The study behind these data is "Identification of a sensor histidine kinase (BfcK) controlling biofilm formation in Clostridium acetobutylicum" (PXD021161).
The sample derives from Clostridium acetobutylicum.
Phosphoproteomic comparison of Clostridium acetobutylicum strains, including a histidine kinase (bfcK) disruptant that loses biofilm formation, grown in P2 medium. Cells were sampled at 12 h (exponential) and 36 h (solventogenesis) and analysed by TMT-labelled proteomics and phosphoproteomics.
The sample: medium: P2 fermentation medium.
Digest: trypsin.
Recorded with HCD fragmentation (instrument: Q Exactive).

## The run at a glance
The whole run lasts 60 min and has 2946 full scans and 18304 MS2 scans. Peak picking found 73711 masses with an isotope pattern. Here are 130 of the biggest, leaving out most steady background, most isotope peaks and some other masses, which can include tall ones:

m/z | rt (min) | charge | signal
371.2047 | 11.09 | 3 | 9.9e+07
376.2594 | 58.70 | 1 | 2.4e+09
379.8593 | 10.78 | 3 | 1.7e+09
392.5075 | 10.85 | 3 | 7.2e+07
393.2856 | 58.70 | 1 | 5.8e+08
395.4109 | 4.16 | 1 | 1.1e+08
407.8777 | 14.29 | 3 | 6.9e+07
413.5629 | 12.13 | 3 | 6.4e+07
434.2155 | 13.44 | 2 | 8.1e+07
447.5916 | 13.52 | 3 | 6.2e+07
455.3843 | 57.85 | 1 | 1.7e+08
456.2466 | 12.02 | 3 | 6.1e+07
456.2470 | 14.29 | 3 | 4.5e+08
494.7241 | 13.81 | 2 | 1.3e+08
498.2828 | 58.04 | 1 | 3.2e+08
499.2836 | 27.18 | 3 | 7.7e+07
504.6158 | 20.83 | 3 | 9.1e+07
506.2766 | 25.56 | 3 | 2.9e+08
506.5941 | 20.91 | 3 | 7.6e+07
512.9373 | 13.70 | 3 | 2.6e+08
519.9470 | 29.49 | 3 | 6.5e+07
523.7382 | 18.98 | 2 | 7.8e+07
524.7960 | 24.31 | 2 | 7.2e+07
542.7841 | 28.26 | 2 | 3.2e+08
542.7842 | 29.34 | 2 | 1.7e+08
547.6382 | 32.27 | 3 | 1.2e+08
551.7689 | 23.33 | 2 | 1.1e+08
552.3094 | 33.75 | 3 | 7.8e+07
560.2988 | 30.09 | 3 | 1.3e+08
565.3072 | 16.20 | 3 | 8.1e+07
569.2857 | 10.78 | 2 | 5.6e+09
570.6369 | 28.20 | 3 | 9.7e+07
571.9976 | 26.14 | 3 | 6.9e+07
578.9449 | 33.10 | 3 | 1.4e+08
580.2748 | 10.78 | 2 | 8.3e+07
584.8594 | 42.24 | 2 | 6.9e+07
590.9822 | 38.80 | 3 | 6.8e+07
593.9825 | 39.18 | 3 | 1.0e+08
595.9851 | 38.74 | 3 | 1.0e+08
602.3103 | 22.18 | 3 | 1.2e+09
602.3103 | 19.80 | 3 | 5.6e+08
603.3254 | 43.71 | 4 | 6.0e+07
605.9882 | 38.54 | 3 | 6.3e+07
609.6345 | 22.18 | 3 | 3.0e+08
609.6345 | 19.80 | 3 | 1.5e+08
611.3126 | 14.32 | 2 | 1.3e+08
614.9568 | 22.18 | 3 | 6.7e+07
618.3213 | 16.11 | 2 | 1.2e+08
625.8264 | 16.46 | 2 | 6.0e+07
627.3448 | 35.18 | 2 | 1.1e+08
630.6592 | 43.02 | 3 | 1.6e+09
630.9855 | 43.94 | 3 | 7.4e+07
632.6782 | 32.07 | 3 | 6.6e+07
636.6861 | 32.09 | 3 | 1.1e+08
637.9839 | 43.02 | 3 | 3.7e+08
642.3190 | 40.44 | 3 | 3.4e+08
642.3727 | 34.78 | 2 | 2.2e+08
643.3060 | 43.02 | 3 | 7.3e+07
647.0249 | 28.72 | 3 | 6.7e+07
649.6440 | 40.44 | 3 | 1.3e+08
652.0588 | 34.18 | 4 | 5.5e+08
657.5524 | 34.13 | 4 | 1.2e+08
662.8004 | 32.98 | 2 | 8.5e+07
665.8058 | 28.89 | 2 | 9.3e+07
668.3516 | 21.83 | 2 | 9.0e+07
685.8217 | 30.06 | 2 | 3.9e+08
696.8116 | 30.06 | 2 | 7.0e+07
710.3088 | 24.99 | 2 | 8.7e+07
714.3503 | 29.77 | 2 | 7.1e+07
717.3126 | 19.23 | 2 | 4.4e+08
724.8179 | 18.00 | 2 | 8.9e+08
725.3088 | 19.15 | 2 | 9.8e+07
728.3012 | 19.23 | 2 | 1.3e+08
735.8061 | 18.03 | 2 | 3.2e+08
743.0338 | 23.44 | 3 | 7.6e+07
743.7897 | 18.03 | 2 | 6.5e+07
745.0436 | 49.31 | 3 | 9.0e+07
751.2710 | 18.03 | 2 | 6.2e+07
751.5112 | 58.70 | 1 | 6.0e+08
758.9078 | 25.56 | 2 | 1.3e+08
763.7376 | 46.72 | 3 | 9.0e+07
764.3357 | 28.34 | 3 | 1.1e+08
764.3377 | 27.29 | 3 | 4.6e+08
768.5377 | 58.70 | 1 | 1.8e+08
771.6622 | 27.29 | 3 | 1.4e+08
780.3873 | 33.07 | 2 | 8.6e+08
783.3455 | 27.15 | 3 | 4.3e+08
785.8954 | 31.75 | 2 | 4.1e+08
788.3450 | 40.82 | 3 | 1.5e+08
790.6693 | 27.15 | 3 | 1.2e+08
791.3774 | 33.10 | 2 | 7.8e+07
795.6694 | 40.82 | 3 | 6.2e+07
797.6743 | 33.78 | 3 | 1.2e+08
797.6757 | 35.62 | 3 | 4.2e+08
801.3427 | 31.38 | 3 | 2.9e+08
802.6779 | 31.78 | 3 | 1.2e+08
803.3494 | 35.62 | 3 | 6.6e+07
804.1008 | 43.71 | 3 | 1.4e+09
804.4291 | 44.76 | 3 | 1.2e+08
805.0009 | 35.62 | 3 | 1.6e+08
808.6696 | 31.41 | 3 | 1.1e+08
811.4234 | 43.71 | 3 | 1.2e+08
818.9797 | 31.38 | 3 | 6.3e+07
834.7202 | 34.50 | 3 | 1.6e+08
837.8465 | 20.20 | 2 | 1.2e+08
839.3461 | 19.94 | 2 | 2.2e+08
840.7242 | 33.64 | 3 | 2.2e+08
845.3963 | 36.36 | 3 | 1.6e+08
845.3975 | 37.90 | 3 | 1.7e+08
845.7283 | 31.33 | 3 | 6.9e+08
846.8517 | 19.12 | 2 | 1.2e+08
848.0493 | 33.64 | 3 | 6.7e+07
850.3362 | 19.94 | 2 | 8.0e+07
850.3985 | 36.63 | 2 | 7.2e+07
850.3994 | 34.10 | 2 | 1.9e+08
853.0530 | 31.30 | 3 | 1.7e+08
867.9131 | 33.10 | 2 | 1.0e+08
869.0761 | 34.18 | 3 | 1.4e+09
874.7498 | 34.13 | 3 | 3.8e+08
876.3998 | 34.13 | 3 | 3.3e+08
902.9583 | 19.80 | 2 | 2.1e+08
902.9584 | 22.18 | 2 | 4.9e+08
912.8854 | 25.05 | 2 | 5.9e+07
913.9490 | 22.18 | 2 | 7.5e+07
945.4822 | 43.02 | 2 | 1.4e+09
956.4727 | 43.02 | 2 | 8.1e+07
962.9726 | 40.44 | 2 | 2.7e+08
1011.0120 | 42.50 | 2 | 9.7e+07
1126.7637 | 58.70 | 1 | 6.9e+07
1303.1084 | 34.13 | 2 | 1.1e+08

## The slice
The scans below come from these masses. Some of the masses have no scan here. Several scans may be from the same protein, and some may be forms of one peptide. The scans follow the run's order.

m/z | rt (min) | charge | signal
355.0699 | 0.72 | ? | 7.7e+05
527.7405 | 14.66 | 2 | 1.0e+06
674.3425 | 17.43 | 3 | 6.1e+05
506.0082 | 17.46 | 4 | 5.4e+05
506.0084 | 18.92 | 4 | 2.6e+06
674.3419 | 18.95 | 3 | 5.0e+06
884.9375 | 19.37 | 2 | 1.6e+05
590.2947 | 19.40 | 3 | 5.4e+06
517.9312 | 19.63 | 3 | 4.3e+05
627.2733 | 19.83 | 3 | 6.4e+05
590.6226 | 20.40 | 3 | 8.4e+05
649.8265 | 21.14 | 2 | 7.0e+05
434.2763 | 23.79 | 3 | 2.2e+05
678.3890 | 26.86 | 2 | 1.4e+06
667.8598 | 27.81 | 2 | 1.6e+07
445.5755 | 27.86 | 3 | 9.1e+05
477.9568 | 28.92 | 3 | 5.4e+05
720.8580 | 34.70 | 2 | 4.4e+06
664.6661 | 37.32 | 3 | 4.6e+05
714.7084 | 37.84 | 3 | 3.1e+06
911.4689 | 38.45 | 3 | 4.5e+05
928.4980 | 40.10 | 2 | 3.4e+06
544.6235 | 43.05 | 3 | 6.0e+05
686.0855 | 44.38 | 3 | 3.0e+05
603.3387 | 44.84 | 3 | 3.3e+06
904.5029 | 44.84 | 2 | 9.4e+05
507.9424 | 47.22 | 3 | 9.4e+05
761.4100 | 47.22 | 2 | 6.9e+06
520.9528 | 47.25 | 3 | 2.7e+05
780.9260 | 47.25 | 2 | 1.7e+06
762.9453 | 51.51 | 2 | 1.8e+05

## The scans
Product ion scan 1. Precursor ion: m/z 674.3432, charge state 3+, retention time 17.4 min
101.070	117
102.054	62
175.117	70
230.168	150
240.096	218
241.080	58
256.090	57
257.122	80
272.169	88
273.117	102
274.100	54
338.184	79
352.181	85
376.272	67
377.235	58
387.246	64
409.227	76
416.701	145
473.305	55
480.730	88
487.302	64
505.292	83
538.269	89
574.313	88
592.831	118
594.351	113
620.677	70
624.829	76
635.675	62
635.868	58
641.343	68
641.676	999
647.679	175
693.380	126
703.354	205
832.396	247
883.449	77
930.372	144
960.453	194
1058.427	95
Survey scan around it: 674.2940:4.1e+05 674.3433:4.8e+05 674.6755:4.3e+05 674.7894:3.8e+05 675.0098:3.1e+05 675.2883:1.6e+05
Peptide call: [TMT6plex]-K[TMT6plex]GETVVDT[Phospho]DEHPR - very strong
Source protein: Acetyl-CoA acetyltransferase (thlA, P45359)
Peak assignments: imm. E (102.054), y(1) (175.117), intact tag (230.168), y(2) (272.169), b(3)^2+ (387.246), y(3) (409.227), b(5)^2+ (487.302), y(4) (538.269), b(7)^2+ (594.351), b(8)-98^2+ (635.868), precursor-98^3+ (641.676), b(9)-98^2+ (693.380)

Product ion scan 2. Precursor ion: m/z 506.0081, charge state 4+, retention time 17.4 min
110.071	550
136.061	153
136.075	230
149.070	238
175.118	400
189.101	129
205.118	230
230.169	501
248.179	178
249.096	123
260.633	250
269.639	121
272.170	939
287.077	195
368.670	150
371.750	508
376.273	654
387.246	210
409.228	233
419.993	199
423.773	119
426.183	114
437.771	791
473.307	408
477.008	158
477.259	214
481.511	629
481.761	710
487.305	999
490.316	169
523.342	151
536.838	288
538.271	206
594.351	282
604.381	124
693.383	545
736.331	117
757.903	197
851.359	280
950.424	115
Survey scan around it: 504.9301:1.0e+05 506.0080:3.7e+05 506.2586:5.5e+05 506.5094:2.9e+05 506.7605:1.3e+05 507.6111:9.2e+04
Same neutral mass as scan 1, in a different charge state and at about the same time. Recurring here: scan 1's b(3)^2+, b(5)^2+, b(7)^2+, y(1), y(2), y(3) and y(4).
Peptide call: [TMT6plex]-K[TMT6plex]GETVVDT[Phospho]DEHPR - very strong
Source protein: Acetyl-CoA acetyltransferase (thlA, P45359)
Peak assignments: imm. H (110.071), y(1) (175.118), y(3)^2+ (205.118), intact tag (230.169), y(4)-18^2+ (260.633), y(4)^2+ (269.639), y(2) (272.170), y(6)-98^2+ (368.670), b(3)^2+ (387.246), y(3) (409.228), y(7)-98^2+ (426.183), b(4)^2+ (437.771), precursor-98^4+ (481.511), precursor-98^4+ isotope (481.761), b(5)^2+ (487.305), b(6)^2+ (536.838), y(4) (538.271), b(7)^2+ (594.351), b(9)-98^2+ (693.383), y(6)-98 (736.331), b(10)-98^2+ (757.903), y(7)-98 (851.359), y(8)-98 (950.424)

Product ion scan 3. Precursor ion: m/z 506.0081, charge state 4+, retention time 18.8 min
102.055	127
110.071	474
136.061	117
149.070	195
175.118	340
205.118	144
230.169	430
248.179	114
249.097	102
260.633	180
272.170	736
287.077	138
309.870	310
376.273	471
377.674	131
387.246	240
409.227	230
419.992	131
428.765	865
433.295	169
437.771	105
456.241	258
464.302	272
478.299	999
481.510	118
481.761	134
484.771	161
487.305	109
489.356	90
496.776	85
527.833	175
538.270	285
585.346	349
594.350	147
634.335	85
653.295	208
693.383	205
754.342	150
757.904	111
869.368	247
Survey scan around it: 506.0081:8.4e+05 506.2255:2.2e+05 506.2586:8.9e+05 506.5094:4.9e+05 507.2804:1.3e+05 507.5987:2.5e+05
The same precursor as scan 2. A modification may sit on another residue here, which would move the fragments between the two sites. Recurring here: that scan's b(3)^2+, y(1), y(2), y(3), y(3)^2+ and y(4).
Peptide call: [TMT6plex]-K[TMT6plex]GET[Phospho]VVDTDEHPR - very strong
Source protein: Acetyl-CoA acetyltransferase (thlA, P45359)
Peak assignments: imm. E (102.055), imm. H (110.071), y(1) (175.118), y(3)^2+ (205.118), intact tag (230.169), y(4)-18^2+ (260.633), y(2) (272.170), y(6)^2+ (377.674), b(3)^2+ (387.246), y(3) (409.227), b(4)-98^2+ (428.765), b(5)-98^2+ (478.299), precursor-98^4+ (481.510), precursor-98^4+ isotope (481.761), b(6)-98^2+ (527.833), y(4) (538.270), b(7)-98^2+ (585.346), b(7)^2+ (634.335), y(5) (653.295), b(9)-98^2+ (693.383), y(6) (754.342), b(10)-98^2+ (757.904), y(7) (869.368)

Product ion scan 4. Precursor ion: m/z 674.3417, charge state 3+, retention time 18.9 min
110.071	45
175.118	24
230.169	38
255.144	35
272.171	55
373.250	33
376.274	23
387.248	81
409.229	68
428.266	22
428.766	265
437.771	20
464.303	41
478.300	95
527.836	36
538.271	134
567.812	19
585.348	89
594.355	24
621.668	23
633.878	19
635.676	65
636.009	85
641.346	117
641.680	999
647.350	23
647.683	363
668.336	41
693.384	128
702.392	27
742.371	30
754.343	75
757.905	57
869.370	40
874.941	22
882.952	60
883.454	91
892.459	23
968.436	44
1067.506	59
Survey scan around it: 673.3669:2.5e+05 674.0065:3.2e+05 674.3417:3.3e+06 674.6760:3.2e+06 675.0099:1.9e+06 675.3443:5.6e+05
The same neutral mass as scan 2, at another charge. A modification may sit on another residue here, which would move the fragments between the two sites. Recurring here: scan 2's b(3)^2+, y(1), y(2), y(3) and y(4).
Peptide call: [TMT6plex]-K[TMT6plex]GET[Phospho]VVDTDEHPR - very strong
Source protein: Acetyl-CoA acetyltransferase (thlA, P45359)
Peak assignments: imm. H (110.071), y(1) (175.118), intact tag (230.169), y(2)-17 (255.144), y(2) (272.171), b(3)^2+ (387.248), y(3) (409.229), b(4)-98^2+ (428.766), b(5)-98^2+ (478.300), b(6)-98^2+ (527.836), y(4) (538.271), b(6)-18^2+ (567.812), b(7)-98^2+ (585.348), precursor-98^3+ (641.680), precursor-18^3+ (668.336), b(9)-98^2+ (693.384), b(9)^2+ (742.371), y(6) (754.343), b(10)-98^2+ (757.905), y(7) (869.370), y(8) (968.436), y(9) (1067.506)

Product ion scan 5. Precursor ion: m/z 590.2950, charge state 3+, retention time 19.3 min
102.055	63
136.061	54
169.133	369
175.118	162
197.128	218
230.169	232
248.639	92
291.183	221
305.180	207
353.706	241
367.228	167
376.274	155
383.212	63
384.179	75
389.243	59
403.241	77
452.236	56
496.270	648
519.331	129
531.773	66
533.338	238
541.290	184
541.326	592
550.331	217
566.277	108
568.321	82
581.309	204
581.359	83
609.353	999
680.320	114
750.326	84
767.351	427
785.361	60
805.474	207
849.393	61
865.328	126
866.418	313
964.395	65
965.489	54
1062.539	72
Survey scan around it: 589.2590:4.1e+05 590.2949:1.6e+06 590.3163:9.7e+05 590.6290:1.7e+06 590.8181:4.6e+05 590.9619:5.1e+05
Peptide call: [TMT6plex]-HEIPVVSNNS[Phospho]AHR - very strong
Source protein: Aspartate semialdehyde dehydrogenase (Gene asd) (asd, Q97LJ2)
Peak assignments: imm. E (102.055), int. PV-28 (169.133), y(1) (175.118), int. PV (197.128), intact tag (230.169), b(2)^2+ (248.639), b(3)^2+ (305.180), b(4)^2+ (353.706), b(1) (367.228), y(3) (383.212), y(7)-98^2+ (384.179), b(5)^2+ (403.241), y(4)-98 (452.236), b(2) (496.270), y(10)-98^2+ (531.773), y(5)-98 (566.277), a(3) (581.359), b(3) (609.353), y(6)-98 (680.320), y(7)-98 (767.351), b(5) (805.474), y(7) (865.328), y(8)-98 (866.418), y(8) (964.395), y(9)-98 (965.489), y(10)-98 (1062.539)

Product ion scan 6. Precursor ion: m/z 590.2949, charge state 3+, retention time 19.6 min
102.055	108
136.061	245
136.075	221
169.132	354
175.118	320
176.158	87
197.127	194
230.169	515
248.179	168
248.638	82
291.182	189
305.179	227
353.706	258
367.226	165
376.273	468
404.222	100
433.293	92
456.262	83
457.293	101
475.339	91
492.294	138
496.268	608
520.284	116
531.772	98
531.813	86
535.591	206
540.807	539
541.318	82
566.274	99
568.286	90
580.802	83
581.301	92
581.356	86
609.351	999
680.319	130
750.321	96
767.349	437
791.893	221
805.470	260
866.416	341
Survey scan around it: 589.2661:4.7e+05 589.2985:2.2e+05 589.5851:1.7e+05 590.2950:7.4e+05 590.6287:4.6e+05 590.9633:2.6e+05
Same precursor as scan 5 and at about the same time. Shared peaks include scan 5's b(1), b(2), b(2)^2+, b(3), b(3)^2+, b(4)^2+, b(5) and y(1).
Peptide call: [TMT6plex]-HEIPVVSNNS[Phospho]AHR - very strong
Source protein: Aspartate semialdehyde dehydrogenase (Gene asd) (asd, Q97LJ2)
Peak assignments: imm. E (102.055), int. PV-28 (169.132), y(1) (175.118), int. PV (197.127), intact tag (230.169), b(2)^2+ (248.638), b(3)^2+ (305.179), b(4)^2+ (353.706), b(1) (367.226), b(2) (496.268), y(10)-98^2+ (531.772), y(5)-98 (566.274), a(3) (581.356), b(3) (609.351), y(6)-98 (680.319), y(7)-98 (767.349), b(5) (805.470), y(8)-98 (866.416)

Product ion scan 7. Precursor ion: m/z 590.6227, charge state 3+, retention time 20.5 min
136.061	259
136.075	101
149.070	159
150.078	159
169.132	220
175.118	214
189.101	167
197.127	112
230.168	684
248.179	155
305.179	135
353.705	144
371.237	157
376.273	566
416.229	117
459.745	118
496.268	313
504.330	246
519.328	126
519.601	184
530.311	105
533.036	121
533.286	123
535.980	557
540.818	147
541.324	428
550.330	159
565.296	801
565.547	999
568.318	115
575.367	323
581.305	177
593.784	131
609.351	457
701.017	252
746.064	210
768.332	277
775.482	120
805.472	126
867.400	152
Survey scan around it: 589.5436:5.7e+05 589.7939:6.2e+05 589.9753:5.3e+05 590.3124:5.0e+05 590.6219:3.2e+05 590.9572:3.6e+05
Peptide call: unknown

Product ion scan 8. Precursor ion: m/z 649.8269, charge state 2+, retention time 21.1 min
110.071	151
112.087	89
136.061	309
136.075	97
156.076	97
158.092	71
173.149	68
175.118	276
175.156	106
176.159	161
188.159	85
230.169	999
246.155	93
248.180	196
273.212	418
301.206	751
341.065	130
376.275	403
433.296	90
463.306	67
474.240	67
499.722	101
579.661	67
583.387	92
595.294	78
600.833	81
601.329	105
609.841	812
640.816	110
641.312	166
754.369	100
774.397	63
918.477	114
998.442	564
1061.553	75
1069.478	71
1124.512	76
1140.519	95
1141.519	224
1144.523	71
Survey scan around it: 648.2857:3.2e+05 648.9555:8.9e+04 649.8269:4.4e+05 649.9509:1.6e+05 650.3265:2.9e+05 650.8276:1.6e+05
Peptide call: [TMT6plex]-APY[Phospho]LANNAR - very strong
Source protein: Acetyl-CoA acetyltransferase (thlA, P45359)
Peak assignments: imm. R-17 (112.087), imm. Y (136.075), y(1)-17 (158.092), y(1) (175.118), intact tag (230.169), y(2) (246.155), a(1) (273.212), b(1) (301.206), y(4) (474.240), y(8)^2+ (499.722), precursor-98^2+ (600.833), precursor-18^2+ (640.816), precursor-17^2+ (641.312), b(4) (754.369), y(8) (998.442)

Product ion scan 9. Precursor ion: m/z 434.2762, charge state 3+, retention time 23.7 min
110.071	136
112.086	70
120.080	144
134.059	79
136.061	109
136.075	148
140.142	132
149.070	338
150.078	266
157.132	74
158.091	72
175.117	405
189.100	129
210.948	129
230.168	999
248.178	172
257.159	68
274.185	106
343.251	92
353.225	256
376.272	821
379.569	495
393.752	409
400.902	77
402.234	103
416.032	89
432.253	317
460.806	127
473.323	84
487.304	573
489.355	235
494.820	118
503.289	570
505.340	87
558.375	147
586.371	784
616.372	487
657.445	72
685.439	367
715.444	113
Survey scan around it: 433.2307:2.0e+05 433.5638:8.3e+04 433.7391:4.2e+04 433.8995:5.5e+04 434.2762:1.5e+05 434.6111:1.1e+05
Peptide call: K[TMT6plex]EVVIASAVR - strong
Source protein: Acetyl-CoA acetyltransferase (thlA, P45359)
Peak assignments: imm. R-17 (112.086), y(1)-17 (158.091), y(1) (175.117), intact tag (230.168), y(2)-17 (257.159), y(2) (274.185), y(4) (432.253), b(2) (487.304), y(5) (503.289), a(3) (558.375), b(3) (586.371), y(6) (616.372), a(4) (657.445), b(4) (685.439), y(7) (715.444)

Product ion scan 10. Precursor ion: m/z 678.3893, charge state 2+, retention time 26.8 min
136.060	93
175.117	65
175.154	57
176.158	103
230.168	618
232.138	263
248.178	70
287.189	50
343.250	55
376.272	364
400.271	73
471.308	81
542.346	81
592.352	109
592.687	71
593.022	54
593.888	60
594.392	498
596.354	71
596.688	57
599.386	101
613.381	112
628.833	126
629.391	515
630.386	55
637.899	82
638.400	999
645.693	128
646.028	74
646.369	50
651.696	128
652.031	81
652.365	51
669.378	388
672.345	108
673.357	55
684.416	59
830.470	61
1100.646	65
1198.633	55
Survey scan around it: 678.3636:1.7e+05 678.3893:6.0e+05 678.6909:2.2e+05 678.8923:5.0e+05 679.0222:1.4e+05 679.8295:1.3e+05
Peptide call: [TMT6plex]-GIAQT[Phospho]SLK[TMT6plex] - very weak; alternatively [TMT6plex]-GIAQTS[Phospho]LK[TMT6plex] - very weak
Source protein: 6,7-dimethyl-8-ribityllumazine synthase (ribH, Q97LG8), if the peptide is right
Peak assignments (best match): intact tag (230.168), b(1) (287.189), y(1) (376.272), b(2) (400.271), b(3) (471.308), precursor-98^2+ (629.391), precursor-18^2+ (669.378)

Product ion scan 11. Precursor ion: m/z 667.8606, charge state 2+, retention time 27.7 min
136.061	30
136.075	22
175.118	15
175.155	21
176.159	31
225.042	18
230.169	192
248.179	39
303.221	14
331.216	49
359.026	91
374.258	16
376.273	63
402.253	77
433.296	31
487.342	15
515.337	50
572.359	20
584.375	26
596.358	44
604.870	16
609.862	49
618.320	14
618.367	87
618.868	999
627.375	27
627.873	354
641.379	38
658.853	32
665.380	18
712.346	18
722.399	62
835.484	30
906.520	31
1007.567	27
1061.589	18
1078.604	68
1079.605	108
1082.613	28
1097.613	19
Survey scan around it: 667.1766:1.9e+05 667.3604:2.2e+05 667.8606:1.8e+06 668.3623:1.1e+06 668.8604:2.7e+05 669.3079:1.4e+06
Peptide call: [TMT6plex]-TAIGS[Phospho]YGK[TMT6plex] - very strong
Source protein: Acetyl-CoA acetyltransferase (thlA, P45359)
Peak assignments: imm. Y (136.075), intact tag (230.169), a(1) (303.221), b(1) (331.216), a(2) (374.258), y(1) (376.273), b(2) (402.253), y(2) (433.296), a(3) (487.342), b(3) (515.337), b(4) (572.359), y(3) (596.358), precursor-98^2+ (618.868), b(5)-98 (641.379), precursor-18^2+ (658.853), y(4)-98 (665.380), y(5)-98 (722.399), y(6)-98 (835.484), y(7)-98 (906.520)

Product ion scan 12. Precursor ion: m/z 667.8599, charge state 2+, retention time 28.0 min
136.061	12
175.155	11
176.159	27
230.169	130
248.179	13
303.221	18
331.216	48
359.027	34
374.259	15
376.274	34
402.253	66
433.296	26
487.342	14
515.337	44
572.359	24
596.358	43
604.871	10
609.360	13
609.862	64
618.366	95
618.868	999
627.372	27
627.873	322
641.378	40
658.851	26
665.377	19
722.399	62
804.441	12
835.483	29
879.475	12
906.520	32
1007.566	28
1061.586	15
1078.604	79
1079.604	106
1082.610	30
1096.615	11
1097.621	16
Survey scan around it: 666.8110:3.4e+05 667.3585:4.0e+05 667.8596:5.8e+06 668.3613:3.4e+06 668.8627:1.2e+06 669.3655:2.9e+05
Same precursor as scan 11 and at about the same time. Recurring here: that scan's b(1), b(2), b(3), b(4), y(1), y(2) and y(3).
Peptide call: [TMT6plex]-TAIGS[Phospho]YGK[TMT6plex] - very strong
Source protein: Acetyl-CoA acetyltransferase (thlA, P45359)
Peak assignments: intact tag (230.169), a(1) (303.221), b(1) (331.216), a(2) (374.259), y(1) (376.274), b(2) (402.253), y(2) (433.296), a(3) (487.342), b(3) (515.337), b(4) (572.359), y(3) (596.358), precursor-98^2+ (618.868), b(5)-98 (641.378), precursor-18^2+ (658.851), y(4)-98 (665.377), y(5)-98 (722.399), b(6)-98 (804.441), y(6)-98 (835.483), y(7)-98 (906.520)

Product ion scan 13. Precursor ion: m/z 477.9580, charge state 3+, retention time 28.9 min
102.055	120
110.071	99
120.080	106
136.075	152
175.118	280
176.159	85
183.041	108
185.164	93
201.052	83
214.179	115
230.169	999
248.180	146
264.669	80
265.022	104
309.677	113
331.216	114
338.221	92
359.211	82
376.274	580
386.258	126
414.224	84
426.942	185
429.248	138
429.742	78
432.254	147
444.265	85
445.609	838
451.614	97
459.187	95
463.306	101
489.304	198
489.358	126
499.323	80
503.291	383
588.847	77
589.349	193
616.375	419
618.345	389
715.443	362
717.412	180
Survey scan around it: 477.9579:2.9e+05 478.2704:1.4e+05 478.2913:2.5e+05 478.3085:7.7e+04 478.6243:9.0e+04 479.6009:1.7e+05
Relative to scan 9, this peptide measures about 131.05 Da heavier. The peaks in common include that scan's y(1), y(4), y(5), y(6) and y(7). Shifted by that mass: that scan's b(2) to 618.345 (b(3) here), b(3) to 717.412 (b(4) here).
Peptide call: MK[TMT6plex]EVVIASAVR - very strong
Source protein: Acetyl-CoA acetyltransferase (thlA, P45359)
Peak assignments: imm. E (102.055), y(1) (175.118), intact tag (230.169), b(3)^2+ (309.677), b(4)^2+ (359.211), y(4) (432.254), b(2) (489.304), y(5) (503.291), y(6) (616.375), b(3) (618.345), y(7) (715.443), b(4) (717.412)

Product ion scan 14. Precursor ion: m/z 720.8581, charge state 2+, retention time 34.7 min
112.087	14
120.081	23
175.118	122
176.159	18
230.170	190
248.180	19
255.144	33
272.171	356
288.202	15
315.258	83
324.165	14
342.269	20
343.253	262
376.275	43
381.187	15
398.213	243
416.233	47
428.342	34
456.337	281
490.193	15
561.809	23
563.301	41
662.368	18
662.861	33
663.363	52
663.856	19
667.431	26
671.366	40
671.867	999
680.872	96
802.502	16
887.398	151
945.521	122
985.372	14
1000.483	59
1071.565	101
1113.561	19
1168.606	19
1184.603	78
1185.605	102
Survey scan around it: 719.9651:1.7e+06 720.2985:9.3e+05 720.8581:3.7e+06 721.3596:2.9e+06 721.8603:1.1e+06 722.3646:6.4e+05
Peptide call: [TMT6plex]-IIPNYDGS[Phospho]PR - very strong
Source protein: Acetoacetate decarboxylase (adc, P23670)
Peak assignments: imm. R-17 (112.087), y(1) (175.118), intact tag (230.170), y(2)-17 (255.144), y(2) (272.171), a(1) (315.258), b(1) (343.253), y(4)-98 (398.213), a(2) (428.342), b(2) (456.337), int. PNYD (490.193), b(4) (667.431), precursor-98^2+ (671.867), y(8)-98 (887.398), b(6) (945.521), y(8) (985.372), y(9)-98 (1000.483), b(8)-98 (1071.565), b(9)-98 (1168.606)

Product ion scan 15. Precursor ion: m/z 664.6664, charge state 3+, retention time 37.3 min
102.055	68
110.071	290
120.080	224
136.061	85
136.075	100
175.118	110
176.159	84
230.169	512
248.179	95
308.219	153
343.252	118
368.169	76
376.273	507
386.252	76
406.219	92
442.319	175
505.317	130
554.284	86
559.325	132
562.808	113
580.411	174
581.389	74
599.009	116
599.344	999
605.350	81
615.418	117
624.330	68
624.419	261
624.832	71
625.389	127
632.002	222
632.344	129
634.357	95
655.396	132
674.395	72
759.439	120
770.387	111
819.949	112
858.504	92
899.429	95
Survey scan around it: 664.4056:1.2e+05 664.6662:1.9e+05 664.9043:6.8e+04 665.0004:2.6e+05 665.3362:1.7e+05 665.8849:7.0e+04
Peptide call: [TMT6plex]-ITDVTVHEAWT[Phospho]GPTR - strong
Source protein: Acetoacetate decarboxylase (adc, P23670)
Peak assignments: imm. E (102.055), imm. H (110.071), y(1) (175.118), intact tag (230.169), b(1) (343.252), b(3) (559.325), b(8)^2+ (562.808), precursor-98^3+ (632.002), b(5) (759.439), y(7)-98 (770.387), b(6) (858.504), y(8)-98 (899.429)

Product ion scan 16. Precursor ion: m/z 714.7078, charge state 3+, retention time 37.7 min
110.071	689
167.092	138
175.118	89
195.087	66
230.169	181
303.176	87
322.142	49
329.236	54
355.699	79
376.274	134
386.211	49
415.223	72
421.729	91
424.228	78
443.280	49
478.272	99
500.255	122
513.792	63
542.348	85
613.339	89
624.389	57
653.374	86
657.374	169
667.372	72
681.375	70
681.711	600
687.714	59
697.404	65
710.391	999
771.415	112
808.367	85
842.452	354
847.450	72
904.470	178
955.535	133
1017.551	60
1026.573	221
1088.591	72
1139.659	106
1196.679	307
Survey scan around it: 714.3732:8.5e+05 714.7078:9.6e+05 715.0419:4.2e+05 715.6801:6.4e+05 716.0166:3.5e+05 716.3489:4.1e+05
Peptide call: [TMT6plex]-VNVN[Deamidated]GGAIALGHPIGAS[Phospho]GAR with an M+1 precursor - strong
Source protein: Acetyl-CoA acetyltransferase (thlA, P45359)
Peak assignments: imm. H (110.071), int. GH-28 (167.092), y(1) (175.118), int. GH (195.087), intact tag (230.169), y(3) (303.176), b(1) (329.236), y(8)-98^2+ (355.699), y(9)-98^2+ (424.228), b(2) (443.280), y(6)-98 (500.255), b(3) (542.348), y(7)-98 (613.339), b(4) (657.374), b(12)^2+ (667.372), precursor-98^3+ (681.711), y(8)-98 (710.391), b(6) (771.415), y(8) (808.367), b(7) (842.452), y(9)-98 (847.450), y(10)-98 (904.470), b(8) (955.535), y(11)-98 (1017.551), b(9) (1026.573), y(12)-98 (1088.591), b(10) (1139.659), b(11) (1196.679)

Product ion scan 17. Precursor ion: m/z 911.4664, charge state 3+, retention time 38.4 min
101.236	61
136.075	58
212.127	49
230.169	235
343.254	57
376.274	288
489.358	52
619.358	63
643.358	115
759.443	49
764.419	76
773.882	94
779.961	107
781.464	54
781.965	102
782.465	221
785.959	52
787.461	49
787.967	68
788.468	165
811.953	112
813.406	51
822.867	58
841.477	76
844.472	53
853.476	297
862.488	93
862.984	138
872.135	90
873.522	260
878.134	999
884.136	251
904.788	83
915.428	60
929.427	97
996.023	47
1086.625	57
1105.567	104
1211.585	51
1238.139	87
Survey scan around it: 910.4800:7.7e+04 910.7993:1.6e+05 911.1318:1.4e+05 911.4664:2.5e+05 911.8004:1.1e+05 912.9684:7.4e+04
Peptide call: [TMT6plex]-INADYVAETRS[Phospho]DNVPTGELK[TMT6plex] with an M+2 precursor - weak; alternatively [TMT6plex]-INADYVAET[Phospho]RSDNVPTGELK[TMT6plex] with an M+2 precursor - very weak
Source protein: Aldose 1-epimerase (galM, Q97JD7)
Peak assignments (best match): imm. Y (136.075), intact tag (230.169), b(1) (343.254), y(1) (376.274), y(2) (489.358), b(4) (643.358), y(5)-17 (759.443), y(12)-98^2+ (764.419), b(12)-98^2+ (773.882), y(12)^2+ (813.406), b(12)^2+ (822.867), y(6) (873.522), precursor-98^3+ (878.134), precursor-18^3+ (904.788), b(14)^2+ (929.427), y(8) (1086.625), b(8) (1105.567)

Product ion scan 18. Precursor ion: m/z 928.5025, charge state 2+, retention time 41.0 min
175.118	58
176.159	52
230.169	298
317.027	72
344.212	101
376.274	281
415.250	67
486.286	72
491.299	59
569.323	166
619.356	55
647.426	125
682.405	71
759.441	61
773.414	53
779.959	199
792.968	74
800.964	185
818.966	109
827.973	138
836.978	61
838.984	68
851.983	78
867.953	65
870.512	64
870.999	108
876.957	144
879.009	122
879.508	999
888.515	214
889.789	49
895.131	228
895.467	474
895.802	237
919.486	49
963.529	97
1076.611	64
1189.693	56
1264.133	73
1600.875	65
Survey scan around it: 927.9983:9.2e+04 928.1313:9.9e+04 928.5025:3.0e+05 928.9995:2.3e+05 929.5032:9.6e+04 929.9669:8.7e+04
Peptide call: [TMT6plex]-NAAT[Phospho]LISNDTGIK[TMT6plex] - very strong
Source protein: Aldose 1-epimerase (galM, Q97JD7)
Peak assignments: intact tag (230.169), b(1) (344.212), y(1) (376.274), b(2) (415.250), b(3) (486.286), b(4)-98 (569.323), y(4) (647.426), b(5)-98 (682.405), precursor-98^2+ (879.508), precursor-18^2+ (919.486), y(7) (963.529), y(8) (1076.611), y(9) (1189.693)

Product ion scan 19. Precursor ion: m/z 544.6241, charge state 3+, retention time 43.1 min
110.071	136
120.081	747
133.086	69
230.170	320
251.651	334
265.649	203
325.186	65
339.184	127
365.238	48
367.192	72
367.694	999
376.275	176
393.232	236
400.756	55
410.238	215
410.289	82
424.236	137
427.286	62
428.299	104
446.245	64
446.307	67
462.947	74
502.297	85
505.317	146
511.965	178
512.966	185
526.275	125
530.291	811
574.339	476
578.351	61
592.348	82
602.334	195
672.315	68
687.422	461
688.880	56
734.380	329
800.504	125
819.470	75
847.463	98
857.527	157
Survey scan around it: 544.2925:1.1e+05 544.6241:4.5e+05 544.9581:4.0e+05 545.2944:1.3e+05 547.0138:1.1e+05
Peptide call: [TMT6plex]-YHFGLIS[Phospho]K[TMT6plex]E - very strong
Source protein: Aldose 1-epimerase (galM, Q97JD7)
Peak assignments: imm. H (110.071), imm. F (120.081), intact tag (230.170), b(2)^2+ (265.649), b(3)^2+ (339.184), a(1) (365.238), b(4)^2+ (367.694), b(1) (393.232), y(5)-98^2+ (400.756), b(5)^2+ (424.236), a(2) (502.297), y(2) (505.317), precursor-98^3+ (511.965), b(2) (530.291), y(3)-98 (574.339), y(3) (672.315), y(4)-98 (687.422), b(4) (734.380), y(5)-98 (800.504), a(5) (819.470), b(5) (847.463), y(6)-98 (857.527)

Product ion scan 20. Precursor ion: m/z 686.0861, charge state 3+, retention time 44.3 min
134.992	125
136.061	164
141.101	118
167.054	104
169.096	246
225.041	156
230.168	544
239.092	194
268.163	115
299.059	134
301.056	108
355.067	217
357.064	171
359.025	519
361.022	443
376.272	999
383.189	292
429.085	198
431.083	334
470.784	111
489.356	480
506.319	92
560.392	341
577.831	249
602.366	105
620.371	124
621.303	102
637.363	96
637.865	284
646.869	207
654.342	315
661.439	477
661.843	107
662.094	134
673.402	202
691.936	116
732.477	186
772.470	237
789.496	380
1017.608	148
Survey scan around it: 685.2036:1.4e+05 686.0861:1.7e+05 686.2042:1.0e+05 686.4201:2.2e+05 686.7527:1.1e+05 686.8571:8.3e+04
Peptide call: SLK[TMT6plex]DVPAVDLGATAIK[TMT6plex] - very strong
Source protein: Acetyl-CoA acetyltransferase (thlA, P45359)
Peak assignments: intact tag (230.168), int. VPA (268.163), y(1) (376.272), int. DVPA (383.189), b(7)^2+ (470.784), y(2) (489.356), y(3) (560.392), b(9)^2+ (577.831), y(4) (661.439), b(4) (673.402), y(5) (732.477), b(5) (772.470), y(6) (789.496), y(8) (1017.608)

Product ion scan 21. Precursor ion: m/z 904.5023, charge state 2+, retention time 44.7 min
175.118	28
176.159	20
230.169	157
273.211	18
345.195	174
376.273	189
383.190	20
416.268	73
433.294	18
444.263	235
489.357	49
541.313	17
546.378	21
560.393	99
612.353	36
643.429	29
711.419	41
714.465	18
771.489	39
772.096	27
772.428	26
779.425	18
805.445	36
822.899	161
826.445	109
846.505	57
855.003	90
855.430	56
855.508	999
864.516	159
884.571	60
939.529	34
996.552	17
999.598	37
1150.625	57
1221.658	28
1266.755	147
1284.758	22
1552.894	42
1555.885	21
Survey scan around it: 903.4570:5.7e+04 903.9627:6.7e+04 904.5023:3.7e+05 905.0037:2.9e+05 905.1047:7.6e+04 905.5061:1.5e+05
Against scan 20, the neutral mass is about 248.25 Da lighter. Shared peaks include that scan's y(1), y(2) and y(3).
Peptide call: [TMT6plex]-DVPAVDLGAT[Phospho]AIK[TMT6plex] - very strong
Source protein: Acetyl-CoA acetyltransferase (thlA, P45359)
Peak assignments: intact tag (230.169), b(1) (345.195), y(1) (376.273), int. PAVD (383.190), a(2) (416.268), b(2) (444.263), y(2) (489.357), b(3) (541.313), y(3) (560.393), b(4) (612.353), y(4)-98 (643.429), b(5) (711.419), y(5)-98 (714.465), y(6)-98 (771.489), b(6) (826.445), precursor-98^2+ (855.508), y(7)-98 (884.571), b(7) (939.529), b(8) (996.552), y(8)-98 (999.598), b(10)-98 (1150.625), b(11)-98 (1221.658), y(11)-98 (1266.755)

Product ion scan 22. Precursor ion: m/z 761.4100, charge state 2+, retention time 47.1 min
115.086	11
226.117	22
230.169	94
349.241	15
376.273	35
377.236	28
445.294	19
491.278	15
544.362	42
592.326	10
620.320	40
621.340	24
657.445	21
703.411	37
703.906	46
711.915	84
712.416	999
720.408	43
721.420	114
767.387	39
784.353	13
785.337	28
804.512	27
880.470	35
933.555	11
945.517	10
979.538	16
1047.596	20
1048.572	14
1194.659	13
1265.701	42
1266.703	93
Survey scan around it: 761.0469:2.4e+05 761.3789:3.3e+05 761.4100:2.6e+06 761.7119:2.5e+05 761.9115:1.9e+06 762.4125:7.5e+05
Peptide call: [TMT6plex]-FNEFIVS[Phospho]K[TMT6plex] - very strong
Source protein: 6,7-dimethyl-8-ribityllumazine synthase (ribH, Q97LG8)
Peak assignments: intact tag (230.169), a(1) (349.241), y(1) (376.273), b(1) (377.236), y(2)-98 (445.294), b(2) (491.278), y(3)-98 (544.362), a(3) (592.326), b(3) (620.320), y(4)-98 (657.445), precursor-98^2+ (712.416), b(4) (767.387), y(5)-98 (804.512), b(5) (880.470), y(6)-98 (933.555), b(6) (979.538), y(7)-98 (1047.596)

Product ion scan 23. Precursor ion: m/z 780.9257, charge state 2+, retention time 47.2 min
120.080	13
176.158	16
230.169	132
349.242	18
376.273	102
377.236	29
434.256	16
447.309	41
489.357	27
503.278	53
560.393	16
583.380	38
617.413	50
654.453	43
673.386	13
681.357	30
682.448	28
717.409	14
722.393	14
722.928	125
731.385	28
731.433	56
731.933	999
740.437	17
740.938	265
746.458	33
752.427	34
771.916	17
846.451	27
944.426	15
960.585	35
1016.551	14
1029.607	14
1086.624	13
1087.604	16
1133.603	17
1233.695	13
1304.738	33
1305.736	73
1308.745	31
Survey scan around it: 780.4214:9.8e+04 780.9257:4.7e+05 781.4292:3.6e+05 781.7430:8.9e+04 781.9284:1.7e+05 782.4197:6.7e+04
Peptide call: [TMT6plex]-FGS[Phospho]TIEGLAK[TMT6plex] - very strong
Source protein: Acetyl-CoA acetyltransferase (thlA, P45359)
Peak assignments: imm. F (120.080), intact tag (230.169), a(1) (349.242), y(1) (376.273), b(1) (377.236), b(2) (434.256), y(2) (447.309), b(3)-98 (503.278), y(3) (560.393), y(4) (617.413), b(5)-98 (717.409), precursor-98^2+ (731.933), y(5) (746.458), precursor-18^2+ (771.916), b(6)-98 (846.451), b(6) (944.426), y(7) (960.585), b(8)-98 (1016.551), y(8)-98 (1029.607), y(9)-98 (1086.624)

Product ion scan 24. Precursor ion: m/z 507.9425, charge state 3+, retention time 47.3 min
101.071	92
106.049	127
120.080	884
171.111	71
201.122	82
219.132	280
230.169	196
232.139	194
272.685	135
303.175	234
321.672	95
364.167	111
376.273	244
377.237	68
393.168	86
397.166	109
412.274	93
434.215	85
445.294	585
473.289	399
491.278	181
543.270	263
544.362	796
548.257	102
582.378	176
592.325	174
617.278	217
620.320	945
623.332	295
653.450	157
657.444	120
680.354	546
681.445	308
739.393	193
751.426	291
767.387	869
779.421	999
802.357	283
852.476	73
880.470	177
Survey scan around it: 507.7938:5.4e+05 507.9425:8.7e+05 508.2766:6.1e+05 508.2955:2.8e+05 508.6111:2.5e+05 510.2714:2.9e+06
The same neutral mass as scan 22, at another charge and at about the same time. Shared peaks include that scan's b(1), b(2), b(3), b(4), b(5) and y(1).
Peptide call: [TMT6plex]-FNEFIVS[Phospho]K[TMT6plex] - very strong
Source protein: 6,7-dimethyl-8-ribityllumazine synthase (ribH, Q97LG8)
Peak assignments: imm. F (120.080), intact tag (230.169), y(3)-98^2+ (272.685), y(3)^2+ (321.672), y(1) (376.273), b(1) (377.237), y(2)-98 (445.294), b(2) (491.278), y(2) (543.270), y(3)-98 (544.362), a(3) (592.325), b(3) (620.320), y(4)-98 (657.444), a(4) (739.393), b(4) (767.387), a(5) (852.476), b(5) (880.470)

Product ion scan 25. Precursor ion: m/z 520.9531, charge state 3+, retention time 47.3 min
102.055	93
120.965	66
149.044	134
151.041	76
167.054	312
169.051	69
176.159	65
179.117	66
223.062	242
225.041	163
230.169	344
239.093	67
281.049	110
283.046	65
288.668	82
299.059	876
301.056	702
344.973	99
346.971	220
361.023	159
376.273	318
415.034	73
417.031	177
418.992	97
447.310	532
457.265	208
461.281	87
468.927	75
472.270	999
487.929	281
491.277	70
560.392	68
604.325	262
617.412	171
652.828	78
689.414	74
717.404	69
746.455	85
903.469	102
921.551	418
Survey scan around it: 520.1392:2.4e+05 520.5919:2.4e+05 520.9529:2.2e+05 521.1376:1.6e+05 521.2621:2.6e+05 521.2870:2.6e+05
Same neutral mass as scan 23, in a different charge state and at about the same time. A modification may sit on another residue here, which would move the fragments between the two sites. The peaks in common include that scan's y(1), y(2), y(3), y(4) and y(5).
Peptide call: [TMT6plex]-FGST[Phospho]IEGLAK[TMT6plex] - weak; alternatively [TMT6plex]-FGS[Phospho]TIEGLAK[TMT6plex] - weak
Source protein: Acetyl-CoA acetyltransferase (thlA, P45359)
Peak assignments (best match): imm. E (102.055), intact tag (230.169), y(1) (376.273), y(2) (447.310), y(3) (560.392), b(4)-98 (604.325), y(4) (617.412), b(5)-98 (717.404), y(5) (746.455), b(7)-98 (903.469)

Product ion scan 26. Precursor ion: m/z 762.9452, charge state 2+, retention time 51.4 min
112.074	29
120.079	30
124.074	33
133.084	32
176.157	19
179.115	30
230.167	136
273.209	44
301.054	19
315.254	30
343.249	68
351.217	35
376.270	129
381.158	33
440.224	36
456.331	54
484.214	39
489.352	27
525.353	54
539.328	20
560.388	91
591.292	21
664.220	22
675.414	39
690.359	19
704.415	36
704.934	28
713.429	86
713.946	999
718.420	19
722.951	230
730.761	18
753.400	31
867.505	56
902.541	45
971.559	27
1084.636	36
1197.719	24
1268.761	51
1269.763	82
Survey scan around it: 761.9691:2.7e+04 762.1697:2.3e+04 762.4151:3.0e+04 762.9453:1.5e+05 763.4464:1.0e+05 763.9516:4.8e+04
Peptide call: [TMT6plex]-LLS[Phospho]GAVDALK[TMT6plex] - very strong
Source protein: 6,7-dimethyl-8-ribityllumazine synthase (ribH, Q97LG8)
Peak assignments: intact tag (230.167), a(1) (315.254), b(1) (343.249), y(1) (376.270), b(2) (456.331), y(2) (489.352), b(3)-98 (525.353), y(3) (560.388), y(4) (675.414), precursor-98^2+ (713.946), b(7)-98 (867.505), y(7) (902.541), y(8)-98 (971.559), y(9)-98 (1084.636)

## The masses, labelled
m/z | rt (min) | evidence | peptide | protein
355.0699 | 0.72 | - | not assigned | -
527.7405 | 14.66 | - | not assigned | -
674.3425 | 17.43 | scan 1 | [TMT6plex]-K[TMT6plex]GETVVDT[Phospho]DEHPR | thlA
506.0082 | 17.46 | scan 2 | [TMT6plex]-K[TMT6plex]GETVVDT[Phospho]DEHPR | thlA
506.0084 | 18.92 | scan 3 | [TMT6plex]-K[TMT6plex]GET[Phospho]VVDTDEHPR | thlA
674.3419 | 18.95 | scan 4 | [TMT6plex]-K[TMT6plex]GET[Phospho]VVDTDEHPR | thlA
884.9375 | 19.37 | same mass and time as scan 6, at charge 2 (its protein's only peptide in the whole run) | [TMT6plex]-HEIPVVSNNS[Phospho]AHR | asd (rests on one peptide)
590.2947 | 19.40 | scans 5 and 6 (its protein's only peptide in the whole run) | [TMT6plex]-HEIPVVSNNS[Phospho]AHR | asd (rests on one peptide)
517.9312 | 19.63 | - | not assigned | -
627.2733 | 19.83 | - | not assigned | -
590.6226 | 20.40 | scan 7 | not assigned | -
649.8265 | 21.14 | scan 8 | [TMT6plex]-APY[Phospho]LANNAR | thlA
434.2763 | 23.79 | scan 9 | K[TMT6plex]EVVIASAVR | thlA
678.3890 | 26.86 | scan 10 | [TMT6plex]-GIAQT[Phospho]SLK[TMT6plex] (only a guess) | ribH, if the peptide is right
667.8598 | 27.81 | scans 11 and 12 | [TMT6plex]-TAIGS[Phospho]YGK[TMT6plex] | thlA
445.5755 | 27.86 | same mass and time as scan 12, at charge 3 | [TMT6plex]-TAIGS[Phospho]YGK[TMT6plex] | thlA
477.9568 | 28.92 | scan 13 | MK[TMT6plex]EVVIASAVR | thlA
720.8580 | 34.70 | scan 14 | [TMT6plex]-IIPNYDGS[Phospho]PR | adc
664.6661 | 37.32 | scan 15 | [TMT6plex]-ITDVTVHEAWT[Phospho]GPTR | adc
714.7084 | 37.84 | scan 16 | [TMT6plex]-VNVN[Deamidated]GGAIALGHPIGAS[Phospho]GAR with an M+1 precursor | thlA
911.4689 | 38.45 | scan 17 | [TMT6plex]-INADYVAETRS[Phospho]DNVPTGELK[TMT6plex] with an M+2 precursor (site uncertain) | galM
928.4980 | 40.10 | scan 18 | [TMT6plex]-NAAT[Phospho]LISNDTGIK[TMT6plex] | galM
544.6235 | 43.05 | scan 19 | [TMT6plex]-YHFGLIS[Phospho]K[TMT6plex]E | galM
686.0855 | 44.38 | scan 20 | SLK[TMT6plex]DVPAVDLGATAIK[TMT6plex] | thlA
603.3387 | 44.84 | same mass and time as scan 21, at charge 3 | [TMT6plex]-DVPAVDLGAT[Phospho]AIK[TMT6plex] | thlA
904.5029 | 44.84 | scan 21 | [TMT6plex]-DVPAVDLGAT[Phospho]AIK[TMT6plex] | thlA
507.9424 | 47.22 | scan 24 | [TMT6plex]-FNEFIVS[Phospho]K[TMT6plex] | ribH
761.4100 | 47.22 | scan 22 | [TMT6plex]-FNEFIVS[Phospho]K[TMT6plex] | ribH
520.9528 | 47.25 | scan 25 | [TMT6plex]-FGST[Phospho]IEGLAK[TMT6plex] (site uncertain) | thlA
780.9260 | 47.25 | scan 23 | [TMT6plex]-FGS[Phospho]TIEGLAK[TMT6plex] | thlA
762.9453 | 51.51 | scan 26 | [TMT6plex]-LLS[Phospho]GAVDALK[TMT6plex] | ribH

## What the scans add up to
- Scans 1, 2, 3, 4, 8, 9, 11, 12, 13, 16, 20, 21, 23 and 25: 9 peptides of Acetyl-CoA acetyltransferase (thlA, P45359). These scans cover residues 1-35, 121-129, 208-230 and 337-356 of its 392 residues.
- Scans 14 and 15: 2 peptides of Acetoacetate decarboxylase (adc, P23670). These scans cover residues 170-179 and 188-202 of its 244 residues.
- Scans 17, 18 and 19: 3 peptides of Aldose 1-epimerase (galM, Q97JD7). These scans cover residues 197-216, 257-269 and 337-345 of its 345 residues.
- Scans 22, 24 and 26: 2 peptides of 6,7-dimethyl-8-ribityllumazine synthase (ribH, Q97LG8). These scans cover residues 22-39 of its 155 residues. Scan 10 may belong here too.